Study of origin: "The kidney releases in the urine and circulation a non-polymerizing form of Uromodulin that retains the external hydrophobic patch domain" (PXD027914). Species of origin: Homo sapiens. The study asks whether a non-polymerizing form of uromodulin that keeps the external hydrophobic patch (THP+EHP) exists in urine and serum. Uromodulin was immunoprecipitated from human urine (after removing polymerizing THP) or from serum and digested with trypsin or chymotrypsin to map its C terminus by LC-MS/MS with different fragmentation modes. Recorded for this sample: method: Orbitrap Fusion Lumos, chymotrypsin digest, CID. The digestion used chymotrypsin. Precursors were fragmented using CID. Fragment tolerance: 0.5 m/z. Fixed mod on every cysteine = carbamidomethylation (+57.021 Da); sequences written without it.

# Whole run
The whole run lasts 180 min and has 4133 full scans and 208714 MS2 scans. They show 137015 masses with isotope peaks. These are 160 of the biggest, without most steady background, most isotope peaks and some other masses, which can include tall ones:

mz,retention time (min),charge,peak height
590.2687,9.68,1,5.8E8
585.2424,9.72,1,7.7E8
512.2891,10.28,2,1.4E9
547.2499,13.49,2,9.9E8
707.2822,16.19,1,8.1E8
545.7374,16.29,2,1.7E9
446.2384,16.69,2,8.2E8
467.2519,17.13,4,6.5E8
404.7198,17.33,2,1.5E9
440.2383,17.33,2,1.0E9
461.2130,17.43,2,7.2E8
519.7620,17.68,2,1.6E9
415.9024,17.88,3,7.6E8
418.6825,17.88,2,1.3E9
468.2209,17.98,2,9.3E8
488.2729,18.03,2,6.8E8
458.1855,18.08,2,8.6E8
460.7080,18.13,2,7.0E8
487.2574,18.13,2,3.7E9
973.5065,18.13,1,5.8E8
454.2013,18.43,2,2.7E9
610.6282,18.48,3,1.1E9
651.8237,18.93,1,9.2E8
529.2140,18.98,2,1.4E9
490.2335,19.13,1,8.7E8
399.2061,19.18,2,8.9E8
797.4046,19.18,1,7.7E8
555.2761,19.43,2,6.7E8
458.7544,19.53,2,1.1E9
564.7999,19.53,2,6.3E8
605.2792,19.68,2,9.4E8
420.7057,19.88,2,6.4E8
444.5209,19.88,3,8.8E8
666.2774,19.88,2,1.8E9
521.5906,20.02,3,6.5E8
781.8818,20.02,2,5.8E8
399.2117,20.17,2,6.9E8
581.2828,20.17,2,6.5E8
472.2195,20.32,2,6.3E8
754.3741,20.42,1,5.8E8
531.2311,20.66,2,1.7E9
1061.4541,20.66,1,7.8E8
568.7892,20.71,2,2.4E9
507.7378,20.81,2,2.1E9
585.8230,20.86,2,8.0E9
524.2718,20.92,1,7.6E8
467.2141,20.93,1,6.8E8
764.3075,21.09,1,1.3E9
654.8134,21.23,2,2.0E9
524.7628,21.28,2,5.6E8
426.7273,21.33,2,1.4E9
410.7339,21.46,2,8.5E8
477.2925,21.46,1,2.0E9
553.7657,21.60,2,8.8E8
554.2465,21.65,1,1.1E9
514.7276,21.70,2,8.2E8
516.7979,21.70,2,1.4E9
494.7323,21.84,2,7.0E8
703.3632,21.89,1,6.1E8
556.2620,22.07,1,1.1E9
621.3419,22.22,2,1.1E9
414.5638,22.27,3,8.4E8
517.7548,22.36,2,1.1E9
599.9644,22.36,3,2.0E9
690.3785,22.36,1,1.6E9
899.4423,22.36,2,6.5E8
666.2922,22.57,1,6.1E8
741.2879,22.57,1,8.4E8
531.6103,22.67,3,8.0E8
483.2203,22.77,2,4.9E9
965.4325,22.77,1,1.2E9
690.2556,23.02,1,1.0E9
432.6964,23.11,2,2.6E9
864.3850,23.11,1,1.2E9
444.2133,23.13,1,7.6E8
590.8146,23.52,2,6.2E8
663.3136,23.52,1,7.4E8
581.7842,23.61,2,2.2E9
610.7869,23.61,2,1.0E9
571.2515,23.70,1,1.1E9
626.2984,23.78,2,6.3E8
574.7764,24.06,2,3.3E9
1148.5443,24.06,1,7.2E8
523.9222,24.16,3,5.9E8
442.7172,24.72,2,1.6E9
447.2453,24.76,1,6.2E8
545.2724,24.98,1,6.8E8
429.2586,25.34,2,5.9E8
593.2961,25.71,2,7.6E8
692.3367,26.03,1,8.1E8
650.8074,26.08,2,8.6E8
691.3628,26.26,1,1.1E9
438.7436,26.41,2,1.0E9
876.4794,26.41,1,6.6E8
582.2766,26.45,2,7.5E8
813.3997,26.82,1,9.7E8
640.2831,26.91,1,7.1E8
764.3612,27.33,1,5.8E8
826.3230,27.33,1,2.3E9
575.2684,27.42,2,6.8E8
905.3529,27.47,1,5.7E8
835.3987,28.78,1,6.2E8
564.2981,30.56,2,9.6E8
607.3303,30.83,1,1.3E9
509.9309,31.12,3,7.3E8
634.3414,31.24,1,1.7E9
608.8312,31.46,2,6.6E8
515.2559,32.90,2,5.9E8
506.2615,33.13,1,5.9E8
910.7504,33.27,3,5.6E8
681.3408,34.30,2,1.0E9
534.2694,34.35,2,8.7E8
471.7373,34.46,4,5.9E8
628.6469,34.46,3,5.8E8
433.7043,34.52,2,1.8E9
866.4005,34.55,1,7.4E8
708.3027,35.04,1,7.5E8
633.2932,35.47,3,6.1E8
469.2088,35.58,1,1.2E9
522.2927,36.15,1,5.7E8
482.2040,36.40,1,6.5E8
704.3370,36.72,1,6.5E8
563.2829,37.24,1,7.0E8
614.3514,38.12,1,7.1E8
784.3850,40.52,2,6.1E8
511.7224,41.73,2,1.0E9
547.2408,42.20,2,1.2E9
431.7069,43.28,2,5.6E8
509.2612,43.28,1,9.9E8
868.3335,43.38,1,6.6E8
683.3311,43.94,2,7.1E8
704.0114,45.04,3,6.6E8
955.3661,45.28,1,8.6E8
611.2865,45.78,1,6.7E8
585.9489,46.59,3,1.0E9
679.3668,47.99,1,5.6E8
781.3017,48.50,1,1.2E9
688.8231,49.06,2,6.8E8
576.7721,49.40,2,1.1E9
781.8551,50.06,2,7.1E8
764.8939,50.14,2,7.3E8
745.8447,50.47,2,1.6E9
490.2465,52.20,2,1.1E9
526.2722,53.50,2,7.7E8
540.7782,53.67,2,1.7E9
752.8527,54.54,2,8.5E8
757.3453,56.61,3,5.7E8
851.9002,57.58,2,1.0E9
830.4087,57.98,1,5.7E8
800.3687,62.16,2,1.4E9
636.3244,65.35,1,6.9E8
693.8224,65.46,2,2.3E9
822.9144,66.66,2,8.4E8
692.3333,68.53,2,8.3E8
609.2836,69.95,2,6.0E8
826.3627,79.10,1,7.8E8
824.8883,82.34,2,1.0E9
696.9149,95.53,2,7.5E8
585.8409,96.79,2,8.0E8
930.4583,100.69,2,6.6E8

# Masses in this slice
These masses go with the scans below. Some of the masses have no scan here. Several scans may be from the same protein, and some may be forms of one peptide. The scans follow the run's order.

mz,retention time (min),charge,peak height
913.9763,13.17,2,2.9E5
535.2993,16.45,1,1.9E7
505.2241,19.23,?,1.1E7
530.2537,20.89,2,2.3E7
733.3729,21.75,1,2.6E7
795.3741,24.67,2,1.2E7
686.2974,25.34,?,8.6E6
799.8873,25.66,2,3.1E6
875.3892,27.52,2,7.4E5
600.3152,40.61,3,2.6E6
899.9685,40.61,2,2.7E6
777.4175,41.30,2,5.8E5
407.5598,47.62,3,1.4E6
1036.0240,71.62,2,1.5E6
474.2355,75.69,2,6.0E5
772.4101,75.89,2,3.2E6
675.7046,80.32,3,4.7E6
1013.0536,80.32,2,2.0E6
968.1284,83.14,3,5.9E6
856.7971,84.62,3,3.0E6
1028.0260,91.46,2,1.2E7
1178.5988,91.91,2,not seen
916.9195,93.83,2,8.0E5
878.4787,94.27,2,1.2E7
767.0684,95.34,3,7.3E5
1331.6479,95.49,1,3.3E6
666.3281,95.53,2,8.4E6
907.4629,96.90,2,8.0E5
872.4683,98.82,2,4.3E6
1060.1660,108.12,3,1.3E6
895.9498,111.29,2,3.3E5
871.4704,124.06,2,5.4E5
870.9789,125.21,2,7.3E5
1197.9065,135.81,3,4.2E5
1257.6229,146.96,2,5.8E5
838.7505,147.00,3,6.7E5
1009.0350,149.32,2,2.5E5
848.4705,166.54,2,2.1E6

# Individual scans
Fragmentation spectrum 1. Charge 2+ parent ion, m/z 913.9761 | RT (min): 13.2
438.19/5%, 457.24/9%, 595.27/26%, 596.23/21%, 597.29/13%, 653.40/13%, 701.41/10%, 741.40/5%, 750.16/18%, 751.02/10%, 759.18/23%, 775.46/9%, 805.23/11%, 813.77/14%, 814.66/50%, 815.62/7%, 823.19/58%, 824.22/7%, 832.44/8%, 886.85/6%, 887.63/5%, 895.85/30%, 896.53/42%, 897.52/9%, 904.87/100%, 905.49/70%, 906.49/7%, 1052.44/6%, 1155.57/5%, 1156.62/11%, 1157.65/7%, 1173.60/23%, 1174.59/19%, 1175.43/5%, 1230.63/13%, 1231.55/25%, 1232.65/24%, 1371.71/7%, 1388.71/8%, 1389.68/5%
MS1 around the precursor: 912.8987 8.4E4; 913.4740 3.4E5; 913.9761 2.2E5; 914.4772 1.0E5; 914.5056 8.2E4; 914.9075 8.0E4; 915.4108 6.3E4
Best hit: QLRQASETGSDSKKKY at M+1
Est. probability: 0.90
Next best: none
From: Protocadherin-1 (PCDH1, Q08174)
What each peak is: parent-H2O 2+ = 904.87; b15 2+ = 823.19; b8-H2O = 896.53; b14 2+ = 759.18; b11 = 1173.60; b11 M+1 = 1174.59; y5 = 653.40; b11-NH3 = 1156.62; y8 2+ = 457.24; b13 = 1388.71; b13-NH3 = 1371.71; b11-NH3 M+1 = 1157.65; b11-H2O = 1155.57; y3 = 438.19; b13 M+1 = 1389.68

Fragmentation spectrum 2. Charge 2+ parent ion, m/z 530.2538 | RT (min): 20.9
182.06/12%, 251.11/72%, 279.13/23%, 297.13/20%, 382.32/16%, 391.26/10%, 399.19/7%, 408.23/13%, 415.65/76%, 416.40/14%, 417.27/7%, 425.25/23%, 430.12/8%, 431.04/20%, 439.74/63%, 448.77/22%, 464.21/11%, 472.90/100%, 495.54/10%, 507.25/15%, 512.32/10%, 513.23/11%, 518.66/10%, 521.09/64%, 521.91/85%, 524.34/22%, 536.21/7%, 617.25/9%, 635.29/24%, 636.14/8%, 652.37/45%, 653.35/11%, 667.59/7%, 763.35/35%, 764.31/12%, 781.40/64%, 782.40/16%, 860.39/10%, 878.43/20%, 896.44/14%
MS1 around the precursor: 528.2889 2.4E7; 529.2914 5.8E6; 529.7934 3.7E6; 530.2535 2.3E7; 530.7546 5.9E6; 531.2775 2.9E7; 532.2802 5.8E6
Best hit: DYEKVKDY
Est. probability: 0.99
Next best: none
From: Protocadherin-1 (PCDH1, Q08174)
What each peak is: y7 2+ = 472.90; a2 = 251.11; y6 = 781.40; parent-H2O 2+ = 521.09; b7 2+ = 439.74; y5 = 652.37; b6 = 763.35; b5 = 635.29; b2 = 279.13; y3 = 425.25; y4 = 524.34; b7 = 878.43; y2 = 297.13; b6 2+ or y6-H2O 2+ = 382.32; y6 M+1 = 782.40; y4-NH3 = 507.25; b3 or y3-NH3 = 408.23; y1 = 182.06; b6 M+1 = 764.31; y5 M+1 = 653.35; y6 2+ = 391.26; b7-H2O = 860.39; b5-H2O = 617.25; b5 M+1 = 636.14; b4 = 536.21

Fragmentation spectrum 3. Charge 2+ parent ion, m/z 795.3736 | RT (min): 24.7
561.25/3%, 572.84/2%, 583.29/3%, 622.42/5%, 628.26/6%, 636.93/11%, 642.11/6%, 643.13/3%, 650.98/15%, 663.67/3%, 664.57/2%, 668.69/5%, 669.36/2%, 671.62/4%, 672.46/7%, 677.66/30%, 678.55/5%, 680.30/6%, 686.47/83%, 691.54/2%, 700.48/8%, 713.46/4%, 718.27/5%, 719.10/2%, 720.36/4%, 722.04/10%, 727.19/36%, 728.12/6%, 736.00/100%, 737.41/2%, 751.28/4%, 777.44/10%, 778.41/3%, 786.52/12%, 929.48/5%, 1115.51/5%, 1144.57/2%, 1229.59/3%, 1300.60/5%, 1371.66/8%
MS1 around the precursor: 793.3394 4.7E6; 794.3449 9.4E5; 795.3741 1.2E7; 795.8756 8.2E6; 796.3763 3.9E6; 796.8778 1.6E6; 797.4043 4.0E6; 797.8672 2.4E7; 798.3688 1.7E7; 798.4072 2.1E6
Best hit: VQVSDRDEGENAAVT
Est. probability: 0.90
Next best: none
From: Protocadherin-1 (PCDH1, Q08174)
What each peak is: b14 2+ = 736.00; b13 2+ = 686.47; b12 2+ = 650.98; parent-H2O 2+ = 786.52; b13 = 1371.66; b12 = 1300.60; b10 = 1115.51; b8 = 929.48; b11 = 1229.59

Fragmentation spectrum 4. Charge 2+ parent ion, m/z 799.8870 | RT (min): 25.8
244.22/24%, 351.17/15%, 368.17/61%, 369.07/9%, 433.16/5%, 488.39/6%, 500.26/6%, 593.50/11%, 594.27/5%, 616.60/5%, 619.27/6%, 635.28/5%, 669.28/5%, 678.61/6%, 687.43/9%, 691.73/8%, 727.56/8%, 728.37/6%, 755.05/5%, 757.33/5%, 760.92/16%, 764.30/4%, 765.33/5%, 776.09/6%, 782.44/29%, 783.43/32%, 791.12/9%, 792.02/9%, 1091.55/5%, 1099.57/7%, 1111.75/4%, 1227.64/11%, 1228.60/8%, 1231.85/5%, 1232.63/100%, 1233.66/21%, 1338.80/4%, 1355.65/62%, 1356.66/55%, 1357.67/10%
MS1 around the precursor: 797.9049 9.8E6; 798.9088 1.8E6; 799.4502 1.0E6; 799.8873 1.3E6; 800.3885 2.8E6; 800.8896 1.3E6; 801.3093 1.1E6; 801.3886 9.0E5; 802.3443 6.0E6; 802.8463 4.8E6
Best hit: unknown

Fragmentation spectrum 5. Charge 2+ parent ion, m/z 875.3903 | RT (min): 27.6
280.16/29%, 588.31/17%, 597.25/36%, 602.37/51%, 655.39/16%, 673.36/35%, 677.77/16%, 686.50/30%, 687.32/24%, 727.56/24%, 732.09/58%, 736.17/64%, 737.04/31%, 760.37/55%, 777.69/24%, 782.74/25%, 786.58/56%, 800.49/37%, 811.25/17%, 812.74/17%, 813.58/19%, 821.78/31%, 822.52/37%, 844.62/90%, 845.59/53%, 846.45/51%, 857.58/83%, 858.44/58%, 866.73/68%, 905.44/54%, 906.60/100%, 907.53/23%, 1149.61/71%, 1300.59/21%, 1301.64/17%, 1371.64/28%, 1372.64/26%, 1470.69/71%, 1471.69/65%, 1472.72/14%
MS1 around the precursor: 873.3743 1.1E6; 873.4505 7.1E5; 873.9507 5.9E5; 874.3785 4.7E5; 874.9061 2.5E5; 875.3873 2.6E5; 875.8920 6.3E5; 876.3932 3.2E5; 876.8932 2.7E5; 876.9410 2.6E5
Compared with scan 3, the neutral mass is about 160.03 Da heavier. The peaks in common include scan 3's b12, b13, b13 2+ and b14 2+.
Best hit: VQVSDRDEGENAAVTC
Est. probability: 0.90
Next best: none
From: Protocadherin-1 (PCDH1, Q08174)
What each peak is: b14 = 1470.69; parent-H2O 2+ = 866.73; b14 M+1 = 1471.69; b14 2+ = 736.17; b15 2+ = 786.58; b7 = 800.49; b13 2+ = 686.50; y2 = 280.16; b13 = 1371.64; b13 M+1 = 1372.64; b12 = 1300.59; b12 M+1 = 1301.64

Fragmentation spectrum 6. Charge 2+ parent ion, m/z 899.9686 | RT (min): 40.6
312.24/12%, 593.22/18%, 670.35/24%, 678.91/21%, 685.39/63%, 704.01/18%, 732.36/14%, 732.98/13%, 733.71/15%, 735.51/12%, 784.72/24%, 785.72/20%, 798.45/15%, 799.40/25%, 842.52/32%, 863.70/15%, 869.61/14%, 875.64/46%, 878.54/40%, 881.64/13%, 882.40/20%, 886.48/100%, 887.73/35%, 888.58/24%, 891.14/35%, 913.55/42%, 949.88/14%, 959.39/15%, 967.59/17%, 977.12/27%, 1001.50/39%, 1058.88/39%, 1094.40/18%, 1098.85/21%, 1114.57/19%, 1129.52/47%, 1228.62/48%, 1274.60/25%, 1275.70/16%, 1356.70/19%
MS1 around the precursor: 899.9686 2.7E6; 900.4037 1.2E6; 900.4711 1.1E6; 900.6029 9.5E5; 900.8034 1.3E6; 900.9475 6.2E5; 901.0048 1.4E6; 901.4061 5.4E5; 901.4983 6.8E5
Best hit: DLTIKVQDGGSPPRASSA
Est. probability: 0.99
Next best: none
From: Protocadherin-1 (PCDH1, Q08174)
What each peak is: y10 = 886.48; y7 = 685.39; y13 = 1228.62; y12 = 1129.52; b8 = 913.55; y11 = 1001.50; parent-H2O 2+ = 891.14; y17 2+ = 842.52; b6 = 670.35; y14 2+ = 678.91; b11 = 1114.57; y14 = 1356.70; b7 = 798.45; b14 2+ = 732.98; y15 2+ = 735.51; b3-H2O = 312.24

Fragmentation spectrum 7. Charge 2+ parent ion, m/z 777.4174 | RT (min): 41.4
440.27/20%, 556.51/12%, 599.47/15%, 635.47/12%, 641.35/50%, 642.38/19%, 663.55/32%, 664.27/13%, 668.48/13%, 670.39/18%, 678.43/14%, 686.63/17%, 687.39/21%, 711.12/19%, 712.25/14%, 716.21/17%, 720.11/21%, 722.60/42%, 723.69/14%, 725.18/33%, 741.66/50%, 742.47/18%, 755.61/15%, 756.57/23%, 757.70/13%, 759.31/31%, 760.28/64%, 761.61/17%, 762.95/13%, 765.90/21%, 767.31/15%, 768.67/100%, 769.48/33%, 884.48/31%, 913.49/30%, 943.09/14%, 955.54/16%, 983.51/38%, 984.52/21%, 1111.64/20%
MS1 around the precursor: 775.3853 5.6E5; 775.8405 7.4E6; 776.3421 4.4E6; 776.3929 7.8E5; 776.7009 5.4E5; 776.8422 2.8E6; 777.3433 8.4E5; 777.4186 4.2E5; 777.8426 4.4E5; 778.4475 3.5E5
Compared with scan 6, the neutral mass is about 245.10 Da lighter. The peaks in common include that scan's b6 and b8. Shifted by that mass: that scan's y7 to 440.27 (y4 here), y10 to 641.35 (y7 here), y12 to 884.48 (y9 here), y13 to 983.51 (y10 here), y14 to 1111.64 (y11 here).
Best hit: DLTIKVQDGGSPPRA
Est. probability: 0.99
Next best: none
From: Protocadherin-1 (PCDH1, Q08174)
What each peak is: parent-H2O 2+ = 768.67; y7 = 641.35; y10 = 983.51; y13 2+ = 663.55; y9 = 884.48; b8 = 913.49; y14 2+ = 720.11; y10 M+1 = 984.52; y4 = 440.27; y11 = 1111.64; y7 M+1 = 642.38; b6 = 670.39; y11 2+ = 556.51

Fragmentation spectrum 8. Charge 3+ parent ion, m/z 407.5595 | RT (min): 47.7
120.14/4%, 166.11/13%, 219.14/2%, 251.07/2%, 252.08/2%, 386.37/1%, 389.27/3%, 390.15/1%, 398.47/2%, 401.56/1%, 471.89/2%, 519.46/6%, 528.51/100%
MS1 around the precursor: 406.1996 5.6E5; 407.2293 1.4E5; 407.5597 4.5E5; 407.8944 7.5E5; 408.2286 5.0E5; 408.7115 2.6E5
Best hit: LRVDGKTGDIF
Est. probability: 0.60
Next best: anything else (0.40)
From: Protocadherin-1 (PCDH1, Q08174), if the peptide is right
What each peak is: b10 2+ = 528.51; y1 = 166.11; b10-H2O 2+ = 519.46; F immonium = 120.14; b9 2+ = 471.89

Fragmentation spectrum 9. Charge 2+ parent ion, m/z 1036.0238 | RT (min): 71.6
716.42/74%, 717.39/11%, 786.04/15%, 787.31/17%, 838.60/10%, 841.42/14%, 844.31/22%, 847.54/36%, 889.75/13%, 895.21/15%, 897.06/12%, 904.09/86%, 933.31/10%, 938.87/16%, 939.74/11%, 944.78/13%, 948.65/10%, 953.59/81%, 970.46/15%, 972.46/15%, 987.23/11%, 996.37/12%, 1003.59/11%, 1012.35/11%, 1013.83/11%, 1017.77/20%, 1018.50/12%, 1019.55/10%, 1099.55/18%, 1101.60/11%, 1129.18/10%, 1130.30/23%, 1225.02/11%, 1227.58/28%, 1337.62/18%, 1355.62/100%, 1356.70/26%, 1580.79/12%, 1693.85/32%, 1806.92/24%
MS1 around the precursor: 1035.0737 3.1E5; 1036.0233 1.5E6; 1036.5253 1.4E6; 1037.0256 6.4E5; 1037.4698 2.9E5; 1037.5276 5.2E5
Best hit: GLQVAEDQEEKQPQLIVM(ox)
Est. probability: 0.99
Next best: none
From: Protocadherin-1 (PCDH1, Q08174)
What each peak is: b12 = 1355.62; b16 2+ = 904.09; b17 2+ = 953.59; y6 = 716.42; b15 2+ = 847.54; b15 = 1693.85; b11 = 1227.58; b12 M+1 = 1356.70; b16 = 1806.92; b10 = 1099.55; b12-H2O = 1337.62; y8 = 972.46; b9 = 970.46; b8 = 841.42; b14 = 1580.79; y6 M+1 = 717.39; y9 = 1101.60

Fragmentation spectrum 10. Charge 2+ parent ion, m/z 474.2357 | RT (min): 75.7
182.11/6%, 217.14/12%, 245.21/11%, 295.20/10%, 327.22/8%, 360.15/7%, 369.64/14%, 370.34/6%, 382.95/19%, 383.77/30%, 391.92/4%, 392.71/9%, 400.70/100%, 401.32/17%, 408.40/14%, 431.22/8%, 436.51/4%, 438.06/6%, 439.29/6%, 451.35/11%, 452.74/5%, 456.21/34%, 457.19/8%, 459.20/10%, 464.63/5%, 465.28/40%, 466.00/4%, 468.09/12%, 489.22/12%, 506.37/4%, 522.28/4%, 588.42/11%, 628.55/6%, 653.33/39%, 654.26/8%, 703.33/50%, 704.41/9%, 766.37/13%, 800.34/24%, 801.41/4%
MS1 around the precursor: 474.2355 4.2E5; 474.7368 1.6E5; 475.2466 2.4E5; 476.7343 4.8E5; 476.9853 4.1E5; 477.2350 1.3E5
Best hit: FPDVGHLY
Est. probability: 0.99
Next best: none
From: Protocadherin-1 (PCDH1, Q08174)
What each peak is: y7 2+ = 400.70; y6 = 703.33; parent-H2O 2+ = 465.28; b6 = 653.33; b7 2+ = 383.77; y7 = 800.34; b7 = 766.37; y4 = 489.22; a2 = 217.14; y5 = 588.42; b2 = 245.21; b4 = 459.20; y2 = 295.20; y6 M+1 = 704.41; b6 2+ = 327.22; a4 = 431.22; b6 M+1 = 654.26; b3 = 360.15; y1 = 182.11; y7 M+1 = 801.41

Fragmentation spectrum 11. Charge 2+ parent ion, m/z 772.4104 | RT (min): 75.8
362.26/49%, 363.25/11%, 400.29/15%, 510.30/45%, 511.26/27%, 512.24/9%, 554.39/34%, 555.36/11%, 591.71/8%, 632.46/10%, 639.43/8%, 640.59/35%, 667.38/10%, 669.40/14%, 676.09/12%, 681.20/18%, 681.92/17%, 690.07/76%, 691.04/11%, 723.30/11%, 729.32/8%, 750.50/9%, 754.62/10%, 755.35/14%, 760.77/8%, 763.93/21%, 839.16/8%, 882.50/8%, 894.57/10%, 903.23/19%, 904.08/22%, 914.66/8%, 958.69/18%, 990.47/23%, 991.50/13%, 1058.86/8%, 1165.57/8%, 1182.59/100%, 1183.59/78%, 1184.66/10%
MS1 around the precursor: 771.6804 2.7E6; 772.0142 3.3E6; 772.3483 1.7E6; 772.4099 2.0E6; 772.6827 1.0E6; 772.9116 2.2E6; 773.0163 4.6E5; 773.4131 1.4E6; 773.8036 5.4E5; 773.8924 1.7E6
Best hit: KVQVVDVNDNAPVF
Est. probability: 0.90
Next best: none
From: Protocadherin-1 (PCDH1, Q08174)
What each peak is: b11 = 1182.59; b11 M+1 = 1183.59; b13 2+ = 690.07; y3 = 362.26; b12 2+ = 640.59; b5 = 554.39; y9 = 990.47; b6 = 669.40; y9 M+1 = 991.50; b5 M+1 = 555.36; y3 M+1 = 363.25; b7-H2O = 750.50; b11-NH3 = 1165.57; b8 = 882.50

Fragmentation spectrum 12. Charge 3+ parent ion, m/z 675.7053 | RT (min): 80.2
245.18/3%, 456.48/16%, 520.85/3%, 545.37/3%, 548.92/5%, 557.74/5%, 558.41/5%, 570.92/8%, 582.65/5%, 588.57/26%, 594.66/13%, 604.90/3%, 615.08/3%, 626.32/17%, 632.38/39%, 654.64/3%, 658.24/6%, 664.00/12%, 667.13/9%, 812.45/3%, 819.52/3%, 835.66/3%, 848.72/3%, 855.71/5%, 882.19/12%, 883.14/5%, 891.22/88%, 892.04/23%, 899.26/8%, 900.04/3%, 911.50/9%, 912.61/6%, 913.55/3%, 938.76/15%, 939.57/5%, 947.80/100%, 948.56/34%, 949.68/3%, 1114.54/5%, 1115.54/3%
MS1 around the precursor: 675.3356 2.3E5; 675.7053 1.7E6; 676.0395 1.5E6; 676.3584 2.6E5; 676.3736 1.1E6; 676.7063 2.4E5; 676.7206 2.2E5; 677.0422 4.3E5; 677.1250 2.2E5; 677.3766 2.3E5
Relative to scan 6, the neutral mass is about 226.17 Da heavier. The peaks in common include that scan's b11. Shifted by that mass, divided by the ion's charge: scan 6's y7 to 911.50 (y9 here), y15 2+ to 848.72 (y17 2+ here).
Best hit: DLTIKVQDGGSPPRASSALL
Est. probability: 0.90
Next best: none
From: Protocadherin-1 (PCDH1, Q08174)
What each peak is: b19 2+ = 947.80; b18 2+ = 891.22; b19 3+ = 632.38; b18-H2O 3+ = 588.57; y9 2+ = 456.48; b19-H2O 2+ = 938.76; b18 3+ = 594.66; b18-H2O 2+ = 882.19; y9 = 911.50; y18 2+ = 899.26; y9 M+1 = 912.61; b11 2+ = 557.74; b17 2+ = 855.71; b11 = 1114.54; b11 M+1 = 1115.54; y17 2+ = 848.72; y2 = 245.18

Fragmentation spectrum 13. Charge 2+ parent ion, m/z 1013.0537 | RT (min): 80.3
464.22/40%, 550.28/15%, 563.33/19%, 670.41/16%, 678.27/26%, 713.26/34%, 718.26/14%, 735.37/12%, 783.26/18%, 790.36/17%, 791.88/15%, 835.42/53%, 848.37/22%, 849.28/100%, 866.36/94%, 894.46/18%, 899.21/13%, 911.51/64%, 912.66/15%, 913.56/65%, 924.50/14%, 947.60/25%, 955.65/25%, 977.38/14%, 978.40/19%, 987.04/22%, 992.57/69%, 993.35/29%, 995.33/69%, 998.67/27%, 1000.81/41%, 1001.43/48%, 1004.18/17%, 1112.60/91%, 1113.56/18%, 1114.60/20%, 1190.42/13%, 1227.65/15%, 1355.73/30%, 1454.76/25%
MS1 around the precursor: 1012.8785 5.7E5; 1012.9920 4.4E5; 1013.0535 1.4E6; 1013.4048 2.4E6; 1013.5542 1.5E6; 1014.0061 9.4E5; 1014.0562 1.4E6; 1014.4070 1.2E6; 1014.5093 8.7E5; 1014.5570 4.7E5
Same neutral mass as scan 12, at another charge and at about the same time. The peaks in common include that scan's b11, b19 2+, y9 and y18 2+.
Best hit: DLTIKVQDGGSPPRASSALL
Est. probability: 0.99
Next best: none
From: Protocadherin-1 (PCDH1, Q08174)
What each peak is: y12 = 1112.60; b8 = 913.56; y9 = 911.51; y14 = 1355.73; y10 = 998.67; y14 2+ = 678.27; b19 2+ = 947.60; y19 2+ = 955.65; y15 = 1454.76; b11 = 1114.60; y9-NH3 = 894.46; y12 M+1 = 1113.56; parent-H2O 2+ = 1004.18; b6 = 670.41; y9 M+1 = 912.66; y16 2+ = 791.88; y13 = 1227.65; y18 2+ = 899.21

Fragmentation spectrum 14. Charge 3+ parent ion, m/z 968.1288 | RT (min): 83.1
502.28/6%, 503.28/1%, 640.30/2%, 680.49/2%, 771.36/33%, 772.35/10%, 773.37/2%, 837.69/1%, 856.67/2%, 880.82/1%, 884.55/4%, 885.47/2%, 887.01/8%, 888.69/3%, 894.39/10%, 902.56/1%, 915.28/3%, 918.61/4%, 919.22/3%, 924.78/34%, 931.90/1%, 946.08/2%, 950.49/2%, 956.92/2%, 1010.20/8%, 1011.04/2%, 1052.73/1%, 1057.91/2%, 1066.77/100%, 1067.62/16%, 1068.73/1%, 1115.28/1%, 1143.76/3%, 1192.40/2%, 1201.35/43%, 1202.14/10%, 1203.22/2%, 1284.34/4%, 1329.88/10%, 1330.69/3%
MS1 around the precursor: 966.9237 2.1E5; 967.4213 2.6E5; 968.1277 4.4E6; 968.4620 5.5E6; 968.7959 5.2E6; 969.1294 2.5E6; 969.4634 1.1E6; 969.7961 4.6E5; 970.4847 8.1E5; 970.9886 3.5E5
Best hit: TTETSIDREGLRECQNQLPGDPCIL
Est. probability: 0.90
Next best: none
From: Protocadherin-1 (PCDH1, Q08174)
What each peak is: b18 2+ = 1066.77; b21 2+ = 1201.35; b24 3+ = 924.78; y7 = 771.36; b23 2+ = 1329.88; y7 M+1 = 772.35; b23 3+ = 887.01; b17 2+ = 1010.20; y8 = 884.55; b20 2+ = 1143.76; b16 2+ = 946.08; y8 M+1 = 885.47

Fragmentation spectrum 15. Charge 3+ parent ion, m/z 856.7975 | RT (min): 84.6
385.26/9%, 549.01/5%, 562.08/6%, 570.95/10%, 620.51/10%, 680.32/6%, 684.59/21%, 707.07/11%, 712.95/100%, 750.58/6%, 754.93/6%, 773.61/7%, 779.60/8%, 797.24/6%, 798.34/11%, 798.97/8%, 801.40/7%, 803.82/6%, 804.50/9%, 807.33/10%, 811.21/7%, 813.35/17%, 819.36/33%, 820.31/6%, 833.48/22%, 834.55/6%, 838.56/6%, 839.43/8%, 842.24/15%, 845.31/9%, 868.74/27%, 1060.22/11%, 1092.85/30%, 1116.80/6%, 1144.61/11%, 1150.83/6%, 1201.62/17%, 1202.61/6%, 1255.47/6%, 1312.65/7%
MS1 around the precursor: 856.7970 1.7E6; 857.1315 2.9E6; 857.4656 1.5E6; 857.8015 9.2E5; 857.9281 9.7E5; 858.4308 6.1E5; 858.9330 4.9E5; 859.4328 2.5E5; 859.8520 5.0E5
Best hit: RLDRNTGLITVQGPVDREDLSTL
Est. probability: 0.90
Next best: none
From: Protocadherin-1 (PCDH1, Q08174)
What each peak is: b13 2+ = 712.95; y20 2+ = 1092.85; b16 2+ = 868.74; y7 = 833.48; b12 2+ = 684.59; y11 = 1201.62; y10 = 1144.61; b11 2+ = 620.51; b10 2+ = 570.95; b3 = 385.26; b21 3+ = 779.60; b15 2+ = 811.21; y12-NH3 = 1312.65; y7 M+1 = 834.55; y11 M+1 = 1202.61

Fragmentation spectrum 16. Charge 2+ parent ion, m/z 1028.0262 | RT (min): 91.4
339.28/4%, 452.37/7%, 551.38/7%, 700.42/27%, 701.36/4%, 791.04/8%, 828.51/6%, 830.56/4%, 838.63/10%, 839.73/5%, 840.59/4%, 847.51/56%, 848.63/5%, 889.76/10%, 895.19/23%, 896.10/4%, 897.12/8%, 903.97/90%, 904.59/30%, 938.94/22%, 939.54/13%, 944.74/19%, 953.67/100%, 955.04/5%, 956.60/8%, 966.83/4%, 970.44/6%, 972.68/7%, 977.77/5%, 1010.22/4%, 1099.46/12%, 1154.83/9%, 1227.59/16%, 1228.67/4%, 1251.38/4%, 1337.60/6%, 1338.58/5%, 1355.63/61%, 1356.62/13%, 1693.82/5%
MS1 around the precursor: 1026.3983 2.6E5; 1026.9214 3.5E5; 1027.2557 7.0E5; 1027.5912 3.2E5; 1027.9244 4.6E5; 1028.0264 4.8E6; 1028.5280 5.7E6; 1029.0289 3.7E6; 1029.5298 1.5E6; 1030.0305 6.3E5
Relative to scan 9, the neutral mass is about 16.00 Da lighter. Recurring here: scan 9's b9, b10, b11, b12, b15, b15 2+, b16 2+ and b17 2+. Moved by the same mass: scan 9's y6 to 700.42, y8 to 956.60.
Best hit: GLQVAEDQEEKQPQLIVM
Est. probability: 0.90
Next best: none
From: Protocadherin-1 (PCDH1, Q08174)
What each peak is: b17 2+ = 953.67; b16 2+ = 903.97; b12 = 1355.63; b15 2+ = 847.51; y6 = 700.42; b16-H2O 2+ = 895.19; b17-H2O 2+ = 944.74; b11 = 1227.59; b12 M+1 = 1356.62; y8-NH3 = 939.54; b10 = 1099.46; b15-H2O 2+ = 838.63; b14 2+ = 791.04; y8 = 956.60; b5-NH3 = 452.37; y7 = 828.51; b9 = 970.44; b12-H2O = 1337.60; b15 = 1693.82; b11 M+1 = 1228.67; y6 M+1 = 701.36

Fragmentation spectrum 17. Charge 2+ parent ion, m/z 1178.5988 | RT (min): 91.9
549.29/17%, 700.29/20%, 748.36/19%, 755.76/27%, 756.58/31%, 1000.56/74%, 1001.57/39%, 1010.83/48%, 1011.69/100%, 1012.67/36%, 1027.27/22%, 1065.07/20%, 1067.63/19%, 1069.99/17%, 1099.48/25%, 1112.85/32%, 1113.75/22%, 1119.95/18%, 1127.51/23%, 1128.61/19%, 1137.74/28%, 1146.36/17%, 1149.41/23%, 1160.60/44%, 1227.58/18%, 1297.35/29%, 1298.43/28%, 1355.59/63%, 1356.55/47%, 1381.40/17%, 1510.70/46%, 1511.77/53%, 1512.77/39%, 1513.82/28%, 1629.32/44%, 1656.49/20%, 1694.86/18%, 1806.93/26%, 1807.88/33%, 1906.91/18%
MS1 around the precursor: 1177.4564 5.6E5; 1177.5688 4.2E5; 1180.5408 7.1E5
Best hit: GLQVAEDQEEKQPQLIVM(ox)GNL at M+1
Est. probability: 0.90
Next best: none
From: Protocadherin-1 (PCDH1, Q08174)
What each peak is: y9 = 1000.56; b12 = 1355.59; b12 M+1 = 1356.55; y9 M+1 = 1001.57; b16 M+1 = 1807.88; b20 2+ = 1112.85; b16 = 1806.93; b10 = 1099.48; y20 2+ = 1149.41; b18 2+ = 1027.27; b11 = 1227.58; y5 = 549.29

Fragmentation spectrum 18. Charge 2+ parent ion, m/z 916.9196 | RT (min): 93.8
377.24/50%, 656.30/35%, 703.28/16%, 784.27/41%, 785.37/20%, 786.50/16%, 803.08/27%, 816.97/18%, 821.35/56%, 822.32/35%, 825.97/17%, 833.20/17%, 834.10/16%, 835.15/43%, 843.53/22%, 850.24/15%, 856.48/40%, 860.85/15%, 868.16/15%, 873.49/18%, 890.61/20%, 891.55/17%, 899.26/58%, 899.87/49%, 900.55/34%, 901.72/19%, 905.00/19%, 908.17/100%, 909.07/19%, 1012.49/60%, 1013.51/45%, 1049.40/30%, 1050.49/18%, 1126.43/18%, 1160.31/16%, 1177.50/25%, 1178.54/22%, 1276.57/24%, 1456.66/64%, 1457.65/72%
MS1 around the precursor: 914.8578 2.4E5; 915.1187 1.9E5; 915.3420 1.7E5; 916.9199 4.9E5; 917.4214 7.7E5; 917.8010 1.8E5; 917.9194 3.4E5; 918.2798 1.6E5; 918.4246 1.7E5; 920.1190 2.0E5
Best hit: EGQIEVQDINDNTPNF
Est. probability: 0.90
Next best: none
From: Protocadherin-1 (PCDH1, Q08174)
What each peak is: parent-H2O 2+ = 908.17; b13 M+1 = 1457.65; b13 = 1456.66; b9 = 1012.49; b8 = 899.26; y7 = 821.35; y3 = 377.24; b9 M+1 = 1013.51; b7 = 784.27; y7 M+1 = 822.32; b6 = 656.30; y9 = 1049.40; y10 = 1177.50; y11 = 1276.57; y10 M+1 = 1178.54; b7 M+1 = 785.37; b10 = 1126.43; y9 M+1 = 1050.49

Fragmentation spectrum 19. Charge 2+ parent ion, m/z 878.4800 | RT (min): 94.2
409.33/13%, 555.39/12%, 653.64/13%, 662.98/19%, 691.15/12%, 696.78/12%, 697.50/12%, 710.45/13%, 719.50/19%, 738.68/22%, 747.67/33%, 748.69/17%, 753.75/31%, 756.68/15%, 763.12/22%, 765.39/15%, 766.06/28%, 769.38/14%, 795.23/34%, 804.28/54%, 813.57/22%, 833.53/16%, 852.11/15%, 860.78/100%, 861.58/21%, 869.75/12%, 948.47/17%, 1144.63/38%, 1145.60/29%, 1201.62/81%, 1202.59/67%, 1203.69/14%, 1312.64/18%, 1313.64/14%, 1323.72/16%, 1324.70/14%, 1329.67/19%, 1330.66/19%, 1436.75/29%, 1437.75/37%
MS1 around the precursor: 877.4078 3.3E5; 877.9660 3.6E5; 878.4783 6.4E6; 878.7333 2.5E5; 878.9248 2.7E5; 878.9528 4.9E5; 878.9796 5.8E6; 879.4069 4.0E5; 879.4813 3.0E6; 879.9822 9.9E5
Relative to scan 15, the neutral mass is about 812.43 Da lighter. The peaks in common include that scan's y7, y10 and y11.
Best hit: LITVQGPVDREDLSTL
Est. probability: 0.99
Next best: none
From: Protocadherin-1 (PCDH1, Q08174)
What each peak is: y11 = 1201.62; y11 M+1 = 1202.59; y10 = 1144.63; y10 M+1 = 1145.60; b13 = 1436.75; y12 = 1329.67; y12 M+1 = 1330.66; y12-NH3 = 1312.64; y8 = 948.47; y7 = 833.53; b12 = 1323.72; y14 2+ = 765.39; y12-NH3 M+1 = 1313.64; b12 M+1 = 1324.70; b4-H2O = 409.33; b5 = 555.39; parent-H2O 2+ = 869.75

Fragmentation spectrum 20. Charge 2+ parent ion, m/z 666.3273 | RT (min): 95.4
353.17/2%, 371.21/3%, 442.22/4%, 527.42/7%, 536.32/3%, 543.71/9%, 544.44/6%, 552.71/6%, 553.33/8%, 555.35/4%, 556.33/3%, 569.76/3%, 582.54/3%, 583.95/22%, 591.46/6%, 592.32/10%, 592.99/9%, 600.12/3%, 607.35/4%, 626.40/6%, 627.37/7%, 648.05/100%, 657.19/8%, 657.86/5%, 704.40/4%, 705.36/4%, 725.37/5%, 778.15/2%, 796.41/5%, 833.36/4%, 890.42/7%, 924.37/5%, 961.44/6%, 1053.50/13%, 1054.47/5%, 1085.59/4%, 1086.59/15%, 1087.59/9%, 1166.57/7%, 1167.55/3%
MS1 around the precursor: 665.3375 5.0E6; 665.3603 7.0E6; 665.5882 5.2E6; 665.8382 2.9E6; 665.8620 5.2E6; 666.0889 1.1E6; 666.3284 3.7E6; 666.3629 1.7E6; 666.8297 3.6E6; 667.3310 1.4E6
Best hit: ELQAGPEAQELF
Est. probability: 0.99
Next best: none
From: Protocadherin-1 (PCDH1, Q08174)
What each peak is: b10 = 1053.50; parent-H2O 2+ = 657.19; b11 = 1166.57; y8 = 890.42; y9 = 961.44; b8 = 796.41; b7 = 725.37; b10 M+1 = 1054.47; b9 = 924.37; b4 = 442.22; y7 = 833.36; y5 = 607.35; y4 = 536.32; b3 = 371.21; b11 M+1 = 1167.55; b3-H2O = 353.17

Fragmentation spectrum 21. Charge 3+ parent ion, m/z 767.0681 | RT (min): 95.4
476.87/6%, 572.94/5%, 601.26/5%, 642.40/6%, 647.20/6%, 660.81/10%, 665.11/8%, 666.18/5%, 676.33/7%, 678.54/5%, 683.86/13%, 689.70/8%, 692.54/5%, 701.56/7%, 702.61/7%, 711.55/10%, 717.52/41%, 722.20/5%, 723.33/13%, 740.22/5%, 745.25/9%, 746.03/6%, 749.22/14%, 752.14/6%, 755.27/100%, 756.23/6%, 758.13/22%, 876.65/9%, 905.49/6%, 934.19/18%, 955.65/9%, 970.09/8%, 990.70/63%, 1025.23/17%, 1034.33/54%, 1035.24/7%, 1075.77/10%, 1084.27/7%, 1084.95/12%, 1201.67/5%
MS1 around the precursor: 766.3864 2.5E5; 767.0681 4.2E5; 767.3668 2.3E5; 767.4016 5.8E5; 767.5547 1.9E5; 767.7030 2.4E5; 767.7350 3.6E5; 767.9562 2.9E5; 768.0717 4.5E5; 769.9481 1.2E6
Best hit: DRNTGLITVQGPVDREDLSTL
Est. probability: 0.90
Next best: none
From: Protocadherin-1 (PCDH1, Q08174)
What each peak is: b18 2+ = 990.70; b19 2+ = 1034.33; b17 2+ = 934.19; b19-H2O 2+ = 1025.23; b20 2+ = 1084.95; b18 3+ = 660.81; b20-H2O 2+ = 1075.77; b16 2+ = 876.65; b13 2+ = 676.33; y10 2+ = 572.94; y11 2+ = 601.26; y11 = 1201.67

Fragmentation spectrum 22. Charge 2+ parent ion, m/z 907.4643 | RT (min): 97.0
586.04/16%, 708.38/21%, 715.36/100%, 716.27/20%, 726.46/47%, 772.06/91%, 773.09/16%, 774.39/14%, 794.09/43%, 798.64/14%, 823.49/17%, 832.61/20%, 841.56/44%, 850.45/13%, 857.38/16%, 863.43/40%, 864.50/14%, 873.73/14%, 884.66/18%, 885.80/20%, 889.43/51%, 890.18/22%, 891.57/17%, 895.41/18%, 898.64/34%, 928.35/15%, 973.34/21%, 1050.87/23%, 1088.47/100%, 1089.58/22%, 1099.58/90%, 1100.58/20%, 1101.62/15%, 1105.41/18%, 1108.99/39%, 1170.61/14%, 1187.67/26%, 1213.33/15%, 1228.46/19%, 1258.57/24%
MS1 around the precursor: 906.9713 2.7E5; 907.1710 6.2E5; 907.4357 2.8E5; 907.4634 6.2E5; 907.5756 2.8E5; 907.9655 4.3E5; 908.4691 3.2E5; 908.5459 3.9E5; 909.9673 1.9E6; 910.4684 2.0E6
Best hit: TIEIVAVDSGNPPLSSTN
Est. probability: 0.90
Next best: none
From: Protocadherin-1 (PCDH1, Q08174)
What each peak is: y7 = 715.36; y11 = 1088.47; b11 = 1099.58; b7 = 726.46; b8 = 841.56; parent-H2O 2+ = 898.64; y12 = 1187.67; y13 = 1258.57; y11 M+1 = 1089.58; y10 = 973.34; b7-H2O = 708.38; y7 M+1 = 716.27; b11 M+1 = 1100.58; b8-H2O = 823.49

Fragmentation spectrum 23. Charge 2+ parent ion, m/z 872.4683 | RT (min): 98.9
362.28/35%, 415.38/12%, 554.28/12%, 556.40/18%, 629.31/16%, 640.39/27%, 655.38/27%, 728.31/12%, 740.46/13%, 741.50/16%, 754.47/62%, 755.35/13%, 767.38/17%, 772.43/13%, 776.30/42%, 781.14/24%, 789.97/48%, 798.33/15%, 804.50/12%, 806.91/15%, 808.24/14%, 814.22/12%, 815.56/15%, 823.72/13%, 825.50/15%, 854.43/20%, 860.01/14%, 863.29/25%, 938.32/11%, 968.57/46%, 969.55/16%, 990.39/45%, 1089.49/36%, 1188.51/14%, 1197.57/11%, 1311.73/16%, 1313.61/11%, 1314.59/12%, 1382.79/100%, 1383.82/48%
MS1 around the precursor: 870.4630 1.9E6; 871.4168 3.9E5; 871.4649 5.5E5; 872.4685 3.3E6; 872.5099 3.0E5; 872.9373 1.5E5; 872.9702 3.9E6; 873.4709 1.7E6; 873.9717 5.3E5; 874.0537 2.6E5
Against scan 11, the neutral mass is about 200.12 Da heavier. Recurring here: that scan's y3 and y9. Moved by the same mass, divided by the ion's charge: scan 11's b5 to 754.47 (b7 here), b11 to 1382.79 (b13 here), b12 2+ to 740.46 (b14 2+ here), b13 2+ to 789.97 (b15 2+ here).
Best hit: SLKVQVVDVNDNAPVF
Est. probability: 0.99
Next best: none
From: Protocadherin-1 (PCDH1, Q08174)
What each peak is: b13 = 1382.79; b7 = 754.47; b13 M+1 = 1383.82; b15 2+ = 789.97; b9 = 968.57; y9 = 990.39; y7 = 776.30; y10 = 1089.49; y3 = 362.28; b6 = 655.38; parent-H2O 2+ = 863.29; b5 = 556.40; b12 = 1311.73; b9 M+1 = 969.55; y11 = 1188.51; b7 M+1 = 755.35; b14 2+ = 740.46; y14 2+ = 772.43; b11 = 1197.57

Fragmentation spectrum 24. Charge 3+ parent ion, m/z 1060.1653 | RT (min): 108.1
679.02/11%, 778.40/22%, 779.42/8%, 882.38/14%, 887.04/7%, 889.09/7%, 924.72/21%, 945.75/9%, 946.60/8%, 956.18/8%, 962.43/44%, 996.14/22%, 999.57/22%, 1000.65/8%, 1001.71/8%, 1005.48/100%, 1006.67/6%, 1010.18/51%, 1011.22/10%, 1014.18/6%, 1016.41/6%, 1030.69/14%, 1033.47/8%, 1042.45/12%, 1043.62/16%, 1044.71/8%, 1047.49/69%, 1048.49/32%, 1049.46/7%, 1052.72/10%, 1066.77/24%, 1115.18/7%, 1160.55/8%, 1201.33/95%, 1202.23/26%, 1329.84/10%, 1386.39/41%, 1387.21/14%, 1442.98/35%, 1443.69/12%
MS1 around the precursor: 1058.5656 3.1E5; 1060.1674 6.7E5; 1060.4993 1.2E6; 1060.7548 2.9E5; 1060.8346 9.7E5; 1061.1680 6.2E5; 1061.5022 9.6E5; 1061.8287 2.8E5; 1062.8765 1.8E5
Compared with scan 14, this peptide measures about 276.11 Da heavier. Shared peaks include that scan's b16 2+, b17 2+, b18 2+, b21 2+, b23 2+ and b24 3+. Shifted by that mass: scan 14's y7 to 1047.49 (y9 here), y8 to 1160.55 (y10 here).
Best hit: TTETSIDREGLRECQNQLPGDPCILEF
Est. probability: 0.90
Next best: none
From: Protocadherin-1 (PCDH1, Q08174)
What each peak is: b26 3+ or a9 = 1005.48; b21 2+ = 1201.33; y9 = 1047.49; b17 2+ = 1010.18; b25 3+ = 962.43; b24 2+ = 1386.39; b25 2+ = 1442.98; y9 M+1 = 1048.49; b18 2+ = 1066.77; y6 = 778.40; b24 3+ = 924.72; b23 2+ = 1329.84; b16 2+ = 945.75; y6 M+1 = 779.42; b9 = 1033.47; y10 = 1160.55; b19 2+ = 1115.18; b15 2+ = 889.09; b9-NH3 = 1016.41

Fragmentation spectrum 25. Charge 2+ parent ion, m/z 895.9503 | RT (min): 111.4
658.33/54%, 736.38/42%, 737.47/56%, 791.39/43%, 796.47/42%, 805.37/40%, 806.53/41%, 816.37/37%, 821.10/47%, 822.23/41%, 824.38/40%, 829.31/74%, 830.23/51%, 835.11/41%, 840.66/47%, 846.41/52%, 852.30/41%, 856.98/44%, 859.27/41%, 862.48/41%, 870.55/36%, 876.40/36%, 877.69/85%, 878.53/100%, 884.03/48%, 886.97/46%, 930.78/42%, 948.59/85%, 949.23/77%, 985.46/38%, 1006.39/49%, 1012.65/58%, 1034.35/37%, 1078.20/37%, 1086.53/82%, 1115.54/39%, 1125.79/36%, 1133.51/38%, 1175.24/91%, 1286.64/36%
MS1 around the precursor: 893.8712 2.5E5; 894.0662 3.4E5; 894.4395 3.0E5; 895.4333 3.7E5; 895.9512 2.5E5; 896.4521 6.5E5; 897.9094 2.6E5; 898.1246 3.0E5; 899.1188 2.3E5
Best hit: EFEVSITDLVQNGSPR
Est. probability: 0.90
Next best: none
From: Protocadherin-1 (PCDH1, Q08174)
What each peak is: y10 = 1086.53; y6 = 658.33; parent-H2O 2+ = 886.97; b7 = 806.53; b10 = 1133.51; y9 = 985.46; y12 = 1286.64; y8 = 870.55

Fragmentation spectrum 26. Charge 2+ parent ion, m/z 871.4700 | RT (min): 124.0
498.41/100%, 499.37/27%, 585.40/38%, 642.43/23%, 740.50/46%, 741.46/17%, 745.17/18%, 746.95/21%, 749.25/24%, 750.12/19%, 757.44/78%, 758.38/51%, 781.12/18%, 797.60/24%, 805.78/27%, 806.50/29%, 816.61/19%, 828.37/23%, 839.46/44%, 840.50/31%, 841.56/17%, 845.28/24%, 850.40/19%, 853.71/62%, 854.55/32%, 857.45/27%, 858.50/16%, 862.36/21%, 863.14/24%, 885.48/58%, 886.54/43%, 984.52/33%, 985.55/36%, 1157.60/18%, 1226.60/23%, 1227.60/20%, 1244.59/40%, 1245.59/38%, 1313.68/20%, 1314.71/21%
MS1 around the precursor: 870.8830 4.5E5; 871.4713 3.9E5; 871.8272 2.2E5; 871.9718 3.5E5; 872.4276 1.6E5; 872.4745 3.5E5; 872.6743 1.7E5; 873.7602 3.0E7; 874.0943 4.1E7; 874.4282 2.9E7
Best hit: EVSITDLVQN(deam)GSPRLL
Est. probability: 0.98
Next best: none
From: Protocadherin-1 (PCDH1, Q08174)
What each peak is: y4 = 498.41; y7 = 757.44; y8 = 885.48; b8-H2O = 839.46; b12 = 1244.59; y5 = 585.40; b12 M+1 = 1245.59; b9 = 985.55; y9 = 984.52; b8 = 857.45; y4 M+1 = 499.37; y6 = 642.43; b12-H2O = 1226.60; parent-H2O 2+ = 862.36; y12 = 1313.68; b11 = 1157.60; b8 M+1 = 858.50

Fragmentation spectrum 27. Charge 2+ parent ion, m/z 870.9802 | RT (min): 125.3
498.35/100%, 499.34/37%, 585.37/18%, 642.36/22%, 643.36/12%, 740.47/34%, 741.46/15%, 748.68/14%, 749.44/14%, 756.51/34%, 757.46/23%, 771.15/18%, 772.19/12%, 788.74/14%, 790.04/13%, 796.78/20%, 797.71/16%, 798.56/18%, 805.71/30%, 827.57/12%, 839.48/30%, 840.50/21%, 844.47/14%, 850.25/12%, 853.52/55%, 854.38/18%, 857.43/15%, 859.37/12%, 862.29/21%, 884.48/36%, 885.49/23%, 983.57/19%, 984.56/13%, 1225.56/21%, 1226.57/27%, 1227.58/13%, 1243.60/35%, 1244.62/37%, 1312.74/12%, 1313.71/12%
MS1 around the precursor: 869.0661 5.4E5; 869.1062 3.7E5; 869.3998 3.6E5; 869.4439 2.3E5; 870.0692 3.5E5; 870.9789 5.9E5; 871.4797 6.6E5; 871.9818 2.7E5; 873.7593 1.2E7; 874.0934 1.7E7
Against scan 26, this peptide measures about 0.98 Da lighter. Recurring here: scan 26's b8, y4, y5 and y6.
Best hit: EVSITDLVQNGSPRLL
Est. probability: 0.99
Next best: none
From: Protocadherin-1 (PCDH1, Q08174)
What each peak is: y4 = 498.35; y4 M+1 = 499.34; y8 = 884.48; b12 = 1243.60; y7 = 756.51; b7-H2O = 740.47; b15 2+ = 805.71; b8-H2O = 839.48; b12-NH3 = 1226.57; y8 M+1 = 885.49; y6 = 642.36; b12-H2O = 1225.56; b8-H2O M+1 = 840.50; y9 = 983.57; y5 = 585.37; b7-H2O M+1 = 741.46; b8 = 857.43; b12-NH3 M+1 = 1227.58; y9 M+1 = 984.56; y12 = 1312.74

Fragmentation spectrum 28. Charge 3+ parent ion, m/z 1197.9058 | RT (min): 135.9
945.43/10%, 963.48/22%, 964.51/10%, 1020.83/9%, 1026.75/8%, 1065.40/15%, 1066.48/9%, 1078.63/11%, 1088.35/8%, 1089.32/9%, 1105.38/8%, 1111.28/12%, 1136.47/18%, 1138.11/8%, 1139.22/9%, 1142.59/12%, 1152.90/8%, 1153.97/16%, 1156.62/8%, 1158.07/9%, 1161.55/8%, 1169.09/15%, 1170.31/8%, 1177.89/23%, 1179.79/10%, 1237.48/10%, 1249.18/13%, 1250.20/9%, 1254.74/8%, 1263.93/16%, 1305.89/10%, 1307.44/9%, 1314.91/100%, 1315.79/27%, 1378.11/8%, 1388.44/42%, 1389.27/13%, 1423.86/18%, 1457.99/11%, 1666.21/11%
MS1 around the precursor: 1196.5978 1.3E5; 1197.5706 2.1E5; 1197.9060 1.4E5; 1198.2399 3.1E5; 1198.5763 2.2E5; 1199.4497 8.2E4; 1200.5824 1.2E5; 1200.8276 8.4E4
Best hit: TQSVTEVAFPENNKPGEVIAEITASDADSGSNAEL at M+1
Est. probability: 0.85
Next best: anything else (0.15)
From: Protocadherin-1 (PCDH1, Q08174)
What each peak is: y26 2+ = 1314.91; y27 2+ = 1388.44; b22 2+ = 1177.89; b9 = 963.48; y28 2+ = 1423.86; y12 = 1136.47; b24 2+ = 1263.93; y11 = 1065.40; b33 2+ = 1666.21; b28 2+ = 1457.99; y13 = 1237.48; b9-H2O = 945.43; y11 M+1 = 1066.48; b25 2+ = 1307.44; b24-H2O 2+ = 1254.74; a11 = 1161.55

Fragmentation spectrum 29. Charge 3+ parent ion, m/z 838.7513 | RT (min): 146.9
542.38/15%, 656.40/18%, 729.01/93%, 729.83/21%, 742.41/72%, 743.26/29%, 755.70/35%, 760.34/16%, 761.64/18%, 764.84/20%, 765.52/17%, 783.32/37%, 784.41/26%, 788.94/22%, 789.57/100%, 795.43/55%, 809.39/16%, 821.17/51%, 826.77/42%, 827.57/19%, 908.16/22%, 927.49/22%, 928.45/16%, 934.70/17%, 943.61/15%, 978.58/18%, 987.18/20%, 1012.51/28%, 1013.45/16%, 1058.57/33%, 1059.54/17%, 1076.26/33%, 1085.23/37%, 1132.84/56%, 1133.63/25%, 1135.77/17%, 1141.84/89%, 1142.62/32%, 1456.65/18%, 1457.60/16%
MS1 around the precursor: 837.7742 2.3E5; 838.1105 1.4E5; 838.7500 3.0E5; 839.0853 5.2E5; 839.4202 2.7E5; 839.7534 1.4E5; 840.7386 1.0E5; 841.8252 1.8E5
Relative to scan 18, the neutral mass is about 681.41 Da heavier. Recurring here: that scan's b6, b9 and b13. Shifted by that mass: that scan's y3 to 1058.57 (y10 here).
Best hit: EGQIEVQDINDNTPNFASPVITL
Est. probability: 0.60
Next best: anything else (0.40)
From: Protocadherin-1 (PCDH1, Q08174), if the peptide is right
What each peak is: b13 2+ = 729.01; b21 2+ = 1141.84; b21-H2O 2+ = 1132.84; b20 2+ = 1085.23; y10 = 1058.57; b20-H2O 2+ = 1076.26; b9 = 1012.51; b16 2+ = 908.16; b18 2+ = 987.18; b13 = 1456.65; b6 = 656.40; y10 M+1 = 1059.54; b17-H2O 2+ = 934.70; b9 M+1 = 1013.45; b13 M+1 = 1457.60; y5 = 542.38; b17 2+ or y9-H2O = 943.61

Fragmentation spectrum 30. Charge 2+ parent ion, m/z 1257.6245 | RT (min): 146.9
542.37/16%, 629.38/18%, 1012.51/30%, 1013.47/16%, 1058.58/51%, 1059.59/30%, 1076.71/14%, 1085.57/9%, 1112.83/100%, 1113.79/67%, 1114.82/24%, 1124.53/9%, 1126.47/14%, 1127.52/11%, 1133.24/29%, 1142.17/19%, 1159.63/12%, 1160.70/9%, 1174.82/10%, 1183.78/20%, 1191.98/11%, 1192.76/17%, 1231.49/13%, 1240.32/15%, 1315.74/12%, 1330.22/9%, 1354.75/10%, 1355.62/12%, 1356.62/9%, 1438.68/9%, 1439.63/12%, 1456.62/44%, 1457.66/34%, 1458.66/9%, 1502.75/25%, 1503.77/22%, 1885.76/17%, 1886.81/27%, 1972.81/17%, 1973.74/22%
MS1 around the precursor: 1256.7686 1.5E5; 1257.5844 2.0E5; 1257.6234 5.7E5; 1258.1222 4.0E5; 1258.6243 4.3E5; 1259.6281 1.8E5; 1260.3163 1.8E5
Against scan 18, this peptide measures about 681.41 Da heavier. Recurring here: that scan's b9, b10 and b13. Shifted by that mass: scan 18's y3 to 1058.58 (y10 here), y7 to 1502.75 (y14 here).
Best hit: EGQIEVQDINDNTPNFASPVITL
Est. probability: 0.90
Next best: none
From: Protocadherin-1 (PCDH1, Q08174)
What each peak is: y10 = 1058.58; b13 = 1456.62; b13 M+1 = 1457.66; y10 M+1 = 1059.59; b9 = 1012.51; y14 = 1502.75; b18 M+1 = 1973.74; y14 M+1 = 1503.77; y6 = 629.38; b17 = 1885.76; b18 = 1972.81; y5 = 542.37; b9 M+1 = 1013.47; b10 = 1126.47; y11 = 1159.63; b13-NH3 = 1439.63; b12 = 1355.62; b10 M+1 = 1127.52; y11 M+1 = 1160.70; b12 M+1 = 1356.62; b13-H2O = 1438.68

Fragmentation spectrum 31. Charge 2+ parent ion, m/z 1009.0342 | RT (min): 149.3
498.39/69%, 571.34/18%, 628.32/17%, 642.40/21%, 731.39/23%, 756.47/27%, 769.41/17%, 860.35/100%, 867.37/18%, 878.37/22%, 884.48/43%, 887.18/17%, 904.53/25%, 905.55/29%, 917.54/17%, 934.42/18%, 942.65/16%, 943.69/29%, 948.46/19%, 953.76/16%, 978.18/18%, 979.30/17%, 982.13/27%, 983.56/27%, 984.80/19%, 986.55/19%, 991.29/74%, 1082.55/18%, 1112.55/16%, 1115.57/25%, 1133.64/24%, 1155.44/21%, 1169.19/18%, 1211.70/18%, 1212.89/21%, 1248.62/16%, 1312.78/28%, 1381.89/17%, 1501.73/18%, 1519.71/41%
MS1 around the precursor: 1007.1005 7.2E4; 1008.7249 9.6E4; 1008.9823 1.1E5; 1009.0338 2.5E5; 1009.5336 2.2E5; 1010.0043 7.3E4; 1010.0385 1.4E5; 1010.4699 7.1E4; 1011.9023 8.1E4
Against scan 25, this peptide measures about 226.17 Da heavier. The peaks in common include scan 25's b10. Moved by the same mass: that scan's y6 to 884.48 (y8 here), y9 to 1211.70 (y11 here), y10 to 1312.78 (y12 here).
Best hit: EFEVSITDLVQNGSPRLL
Est. probability: 0.99
Next best: none
From: Protocadherin-1 (PCDH1, Q08174)
What each peak is: y4 = 498.39; y8 = 884.48; b14 = 1519.71; b17 2+ = 943.69; y12 = 1312.78; y7 = 756.47; y9 = 983.56; b10-H2O = 1115.57; b10 = 1133.64; y6 = 642.40; y11 = 1211.70; b14-H2O = 1501.73; b16 2+ = 887.18

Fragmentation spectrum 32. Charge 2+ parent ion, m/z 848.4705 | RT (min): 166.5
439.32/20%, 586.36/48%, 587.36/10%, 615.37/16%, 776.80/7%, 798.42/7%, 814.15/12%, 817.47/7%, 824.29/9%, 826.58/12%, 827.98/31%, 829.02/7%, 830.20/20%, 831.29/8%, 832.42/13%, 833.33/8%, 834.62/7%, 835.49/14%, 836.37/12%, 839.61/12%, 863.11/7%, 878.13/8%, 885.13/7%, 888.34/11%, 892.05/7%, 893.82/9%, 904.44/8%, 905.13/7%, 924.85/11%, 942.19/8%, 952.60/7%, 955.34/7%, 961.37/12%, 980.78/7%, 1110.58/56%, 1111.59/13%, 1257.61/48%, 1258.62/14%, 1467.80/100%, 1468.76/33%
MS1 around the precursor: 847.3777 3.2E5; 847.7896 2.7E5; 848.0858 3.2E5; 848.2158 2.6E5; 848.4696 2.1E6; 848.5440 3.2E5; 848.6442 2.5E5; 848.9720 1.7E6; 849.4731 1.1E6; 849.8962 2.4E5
Best hit: AIPENTNIGSLFPIPL
Est. probability: 0.60
Next best: anything else (0.40)
From: Protocadherin-1 (PCDH1, Q08174), if the peptide is right
What each peak is: b14 = 1467.80; b11 = 1110.58; y5 = 586.36; b12 = 1257.61; b14 M+1 = 1468.76; y4 = 439.32; b12 M+1 = 1258.62; b8-H2O = 835.49; b11 M+1 = 1111.59; parent-H2O 2+ = 839.61; y5 M+1 = 587.36

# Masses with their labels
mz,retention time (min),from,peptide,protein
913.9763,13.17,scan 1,QLRQASETGSDSKKKY at M+1,PCDH1
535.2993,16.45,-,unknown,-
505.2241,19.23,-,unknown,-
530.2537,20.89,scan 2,DYEKVKDY,PCDH1
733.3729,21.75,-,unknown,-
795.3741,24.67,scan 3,VQVSDRDEGENAAVT,PCDH1
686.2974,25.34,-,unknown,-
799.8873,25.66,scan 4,unknown,-
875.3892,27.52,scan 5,VQVSDRDEGENAAVTC,PCDH1
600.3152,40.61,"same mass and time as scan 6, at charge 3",DLTIKVQDGGSPPRASSA,PCDH1
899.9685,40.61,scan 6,DLTIKVQDGGSPPRASSA,PCDH1
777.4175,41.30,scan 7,DLTIKVQDGGSPPRA,PCDH1
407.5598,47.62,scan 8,LRVDGKTGDIF (uncertain),"PCDH1, if the peptide is right"
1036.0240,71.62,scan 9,GLQVAEDQEEKQPQLIVM(ox),PCDH1
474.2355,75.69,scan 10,FPDVGHLY,PCDH1
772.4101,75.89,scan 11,KVQVVDVNDNAPVF,PCDH1
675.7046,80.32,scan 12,DLTIKVQDGGSPPRASSALL,PCDH1
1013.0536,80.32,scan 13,DLTIKVQDGGSPPRASSALL,PCDH1
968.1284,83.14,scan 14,TTETSIDREGLRECQNQLPGDPCIL,PCDH1
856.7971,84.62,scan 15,RLDRNTGLITVQGPVDREDLSTL,PCDH1
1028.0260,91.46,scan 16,GLQVAEDQEEKQPQLIVM,PCDH1
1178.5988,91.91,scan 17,GLQVAEDQEEKQPQLIVM(ox)GNL at M+1,PCDH1
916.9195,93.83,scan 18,EGQIEVQDINDNTPNF,PCDH1
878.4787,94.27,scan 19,LITVQGPVDREDLSTL,PCDH1
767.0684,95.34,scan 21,DRNTGLITVQGPVDREDLSTL,PCDH1
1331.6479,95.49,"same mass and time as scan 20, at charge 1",ELQAGPEAQELF,PCDH1
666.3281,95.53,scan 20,ELQAGPEAQELF,PCDH1
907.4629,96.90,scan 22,TIEIVAVDSGNPPLSSTN,PCDH1
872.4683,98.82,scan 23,SLKVQVVDVNDNAPVF,PCDH1
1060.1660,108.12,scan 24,TTETSIDREGLRECQNQLPGDPCILEF,PCDH1
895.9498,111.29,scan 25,EFEVSITDLVQNGSPR,PCDH1
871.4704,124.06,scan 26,EVSITDLVQN(deam)GSPRLL,PCDH1
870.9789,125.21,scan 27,EVSITDLVQNGSPRLL,PCDH1
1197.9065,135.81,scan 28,TQSVTEVAFPENNKPGEVIAEITASDADSGSNAEL at M+1,PCDH1
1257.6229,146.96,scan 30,EGQIEVQDINDNTPNFASPVITL,PCDH1
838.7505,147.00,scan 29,EGQIEVQDINDNTPNFASPVITL (uncertain),"PCDH1, if the peptide is right"
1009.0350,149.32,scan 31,EFEVSITDLVQNGSPRLL,PCDH1
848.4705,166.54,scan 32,AIPENTNIGSLFPIPL (uncertain),"PCDH1, if the peptide is right"

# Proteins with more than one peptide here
- Scans 1, 2, 3, 5, 6, 7, 9, 10, 11, 12, 13, 14, 15, 16, 17, 18, 19, 20, 21, 22, 23, 24, 25, 26, 27, 28, 30 and 31: 25 peptides of Protocadherin-1 (PCDH1, Q08174). These scans cover residues 83-90, 110-175, 206-238, 247-266, 331-353, 417-432, 441-456 and 465-541 of its 1060 residues. Scans 8, 29 and 32 may belong here too.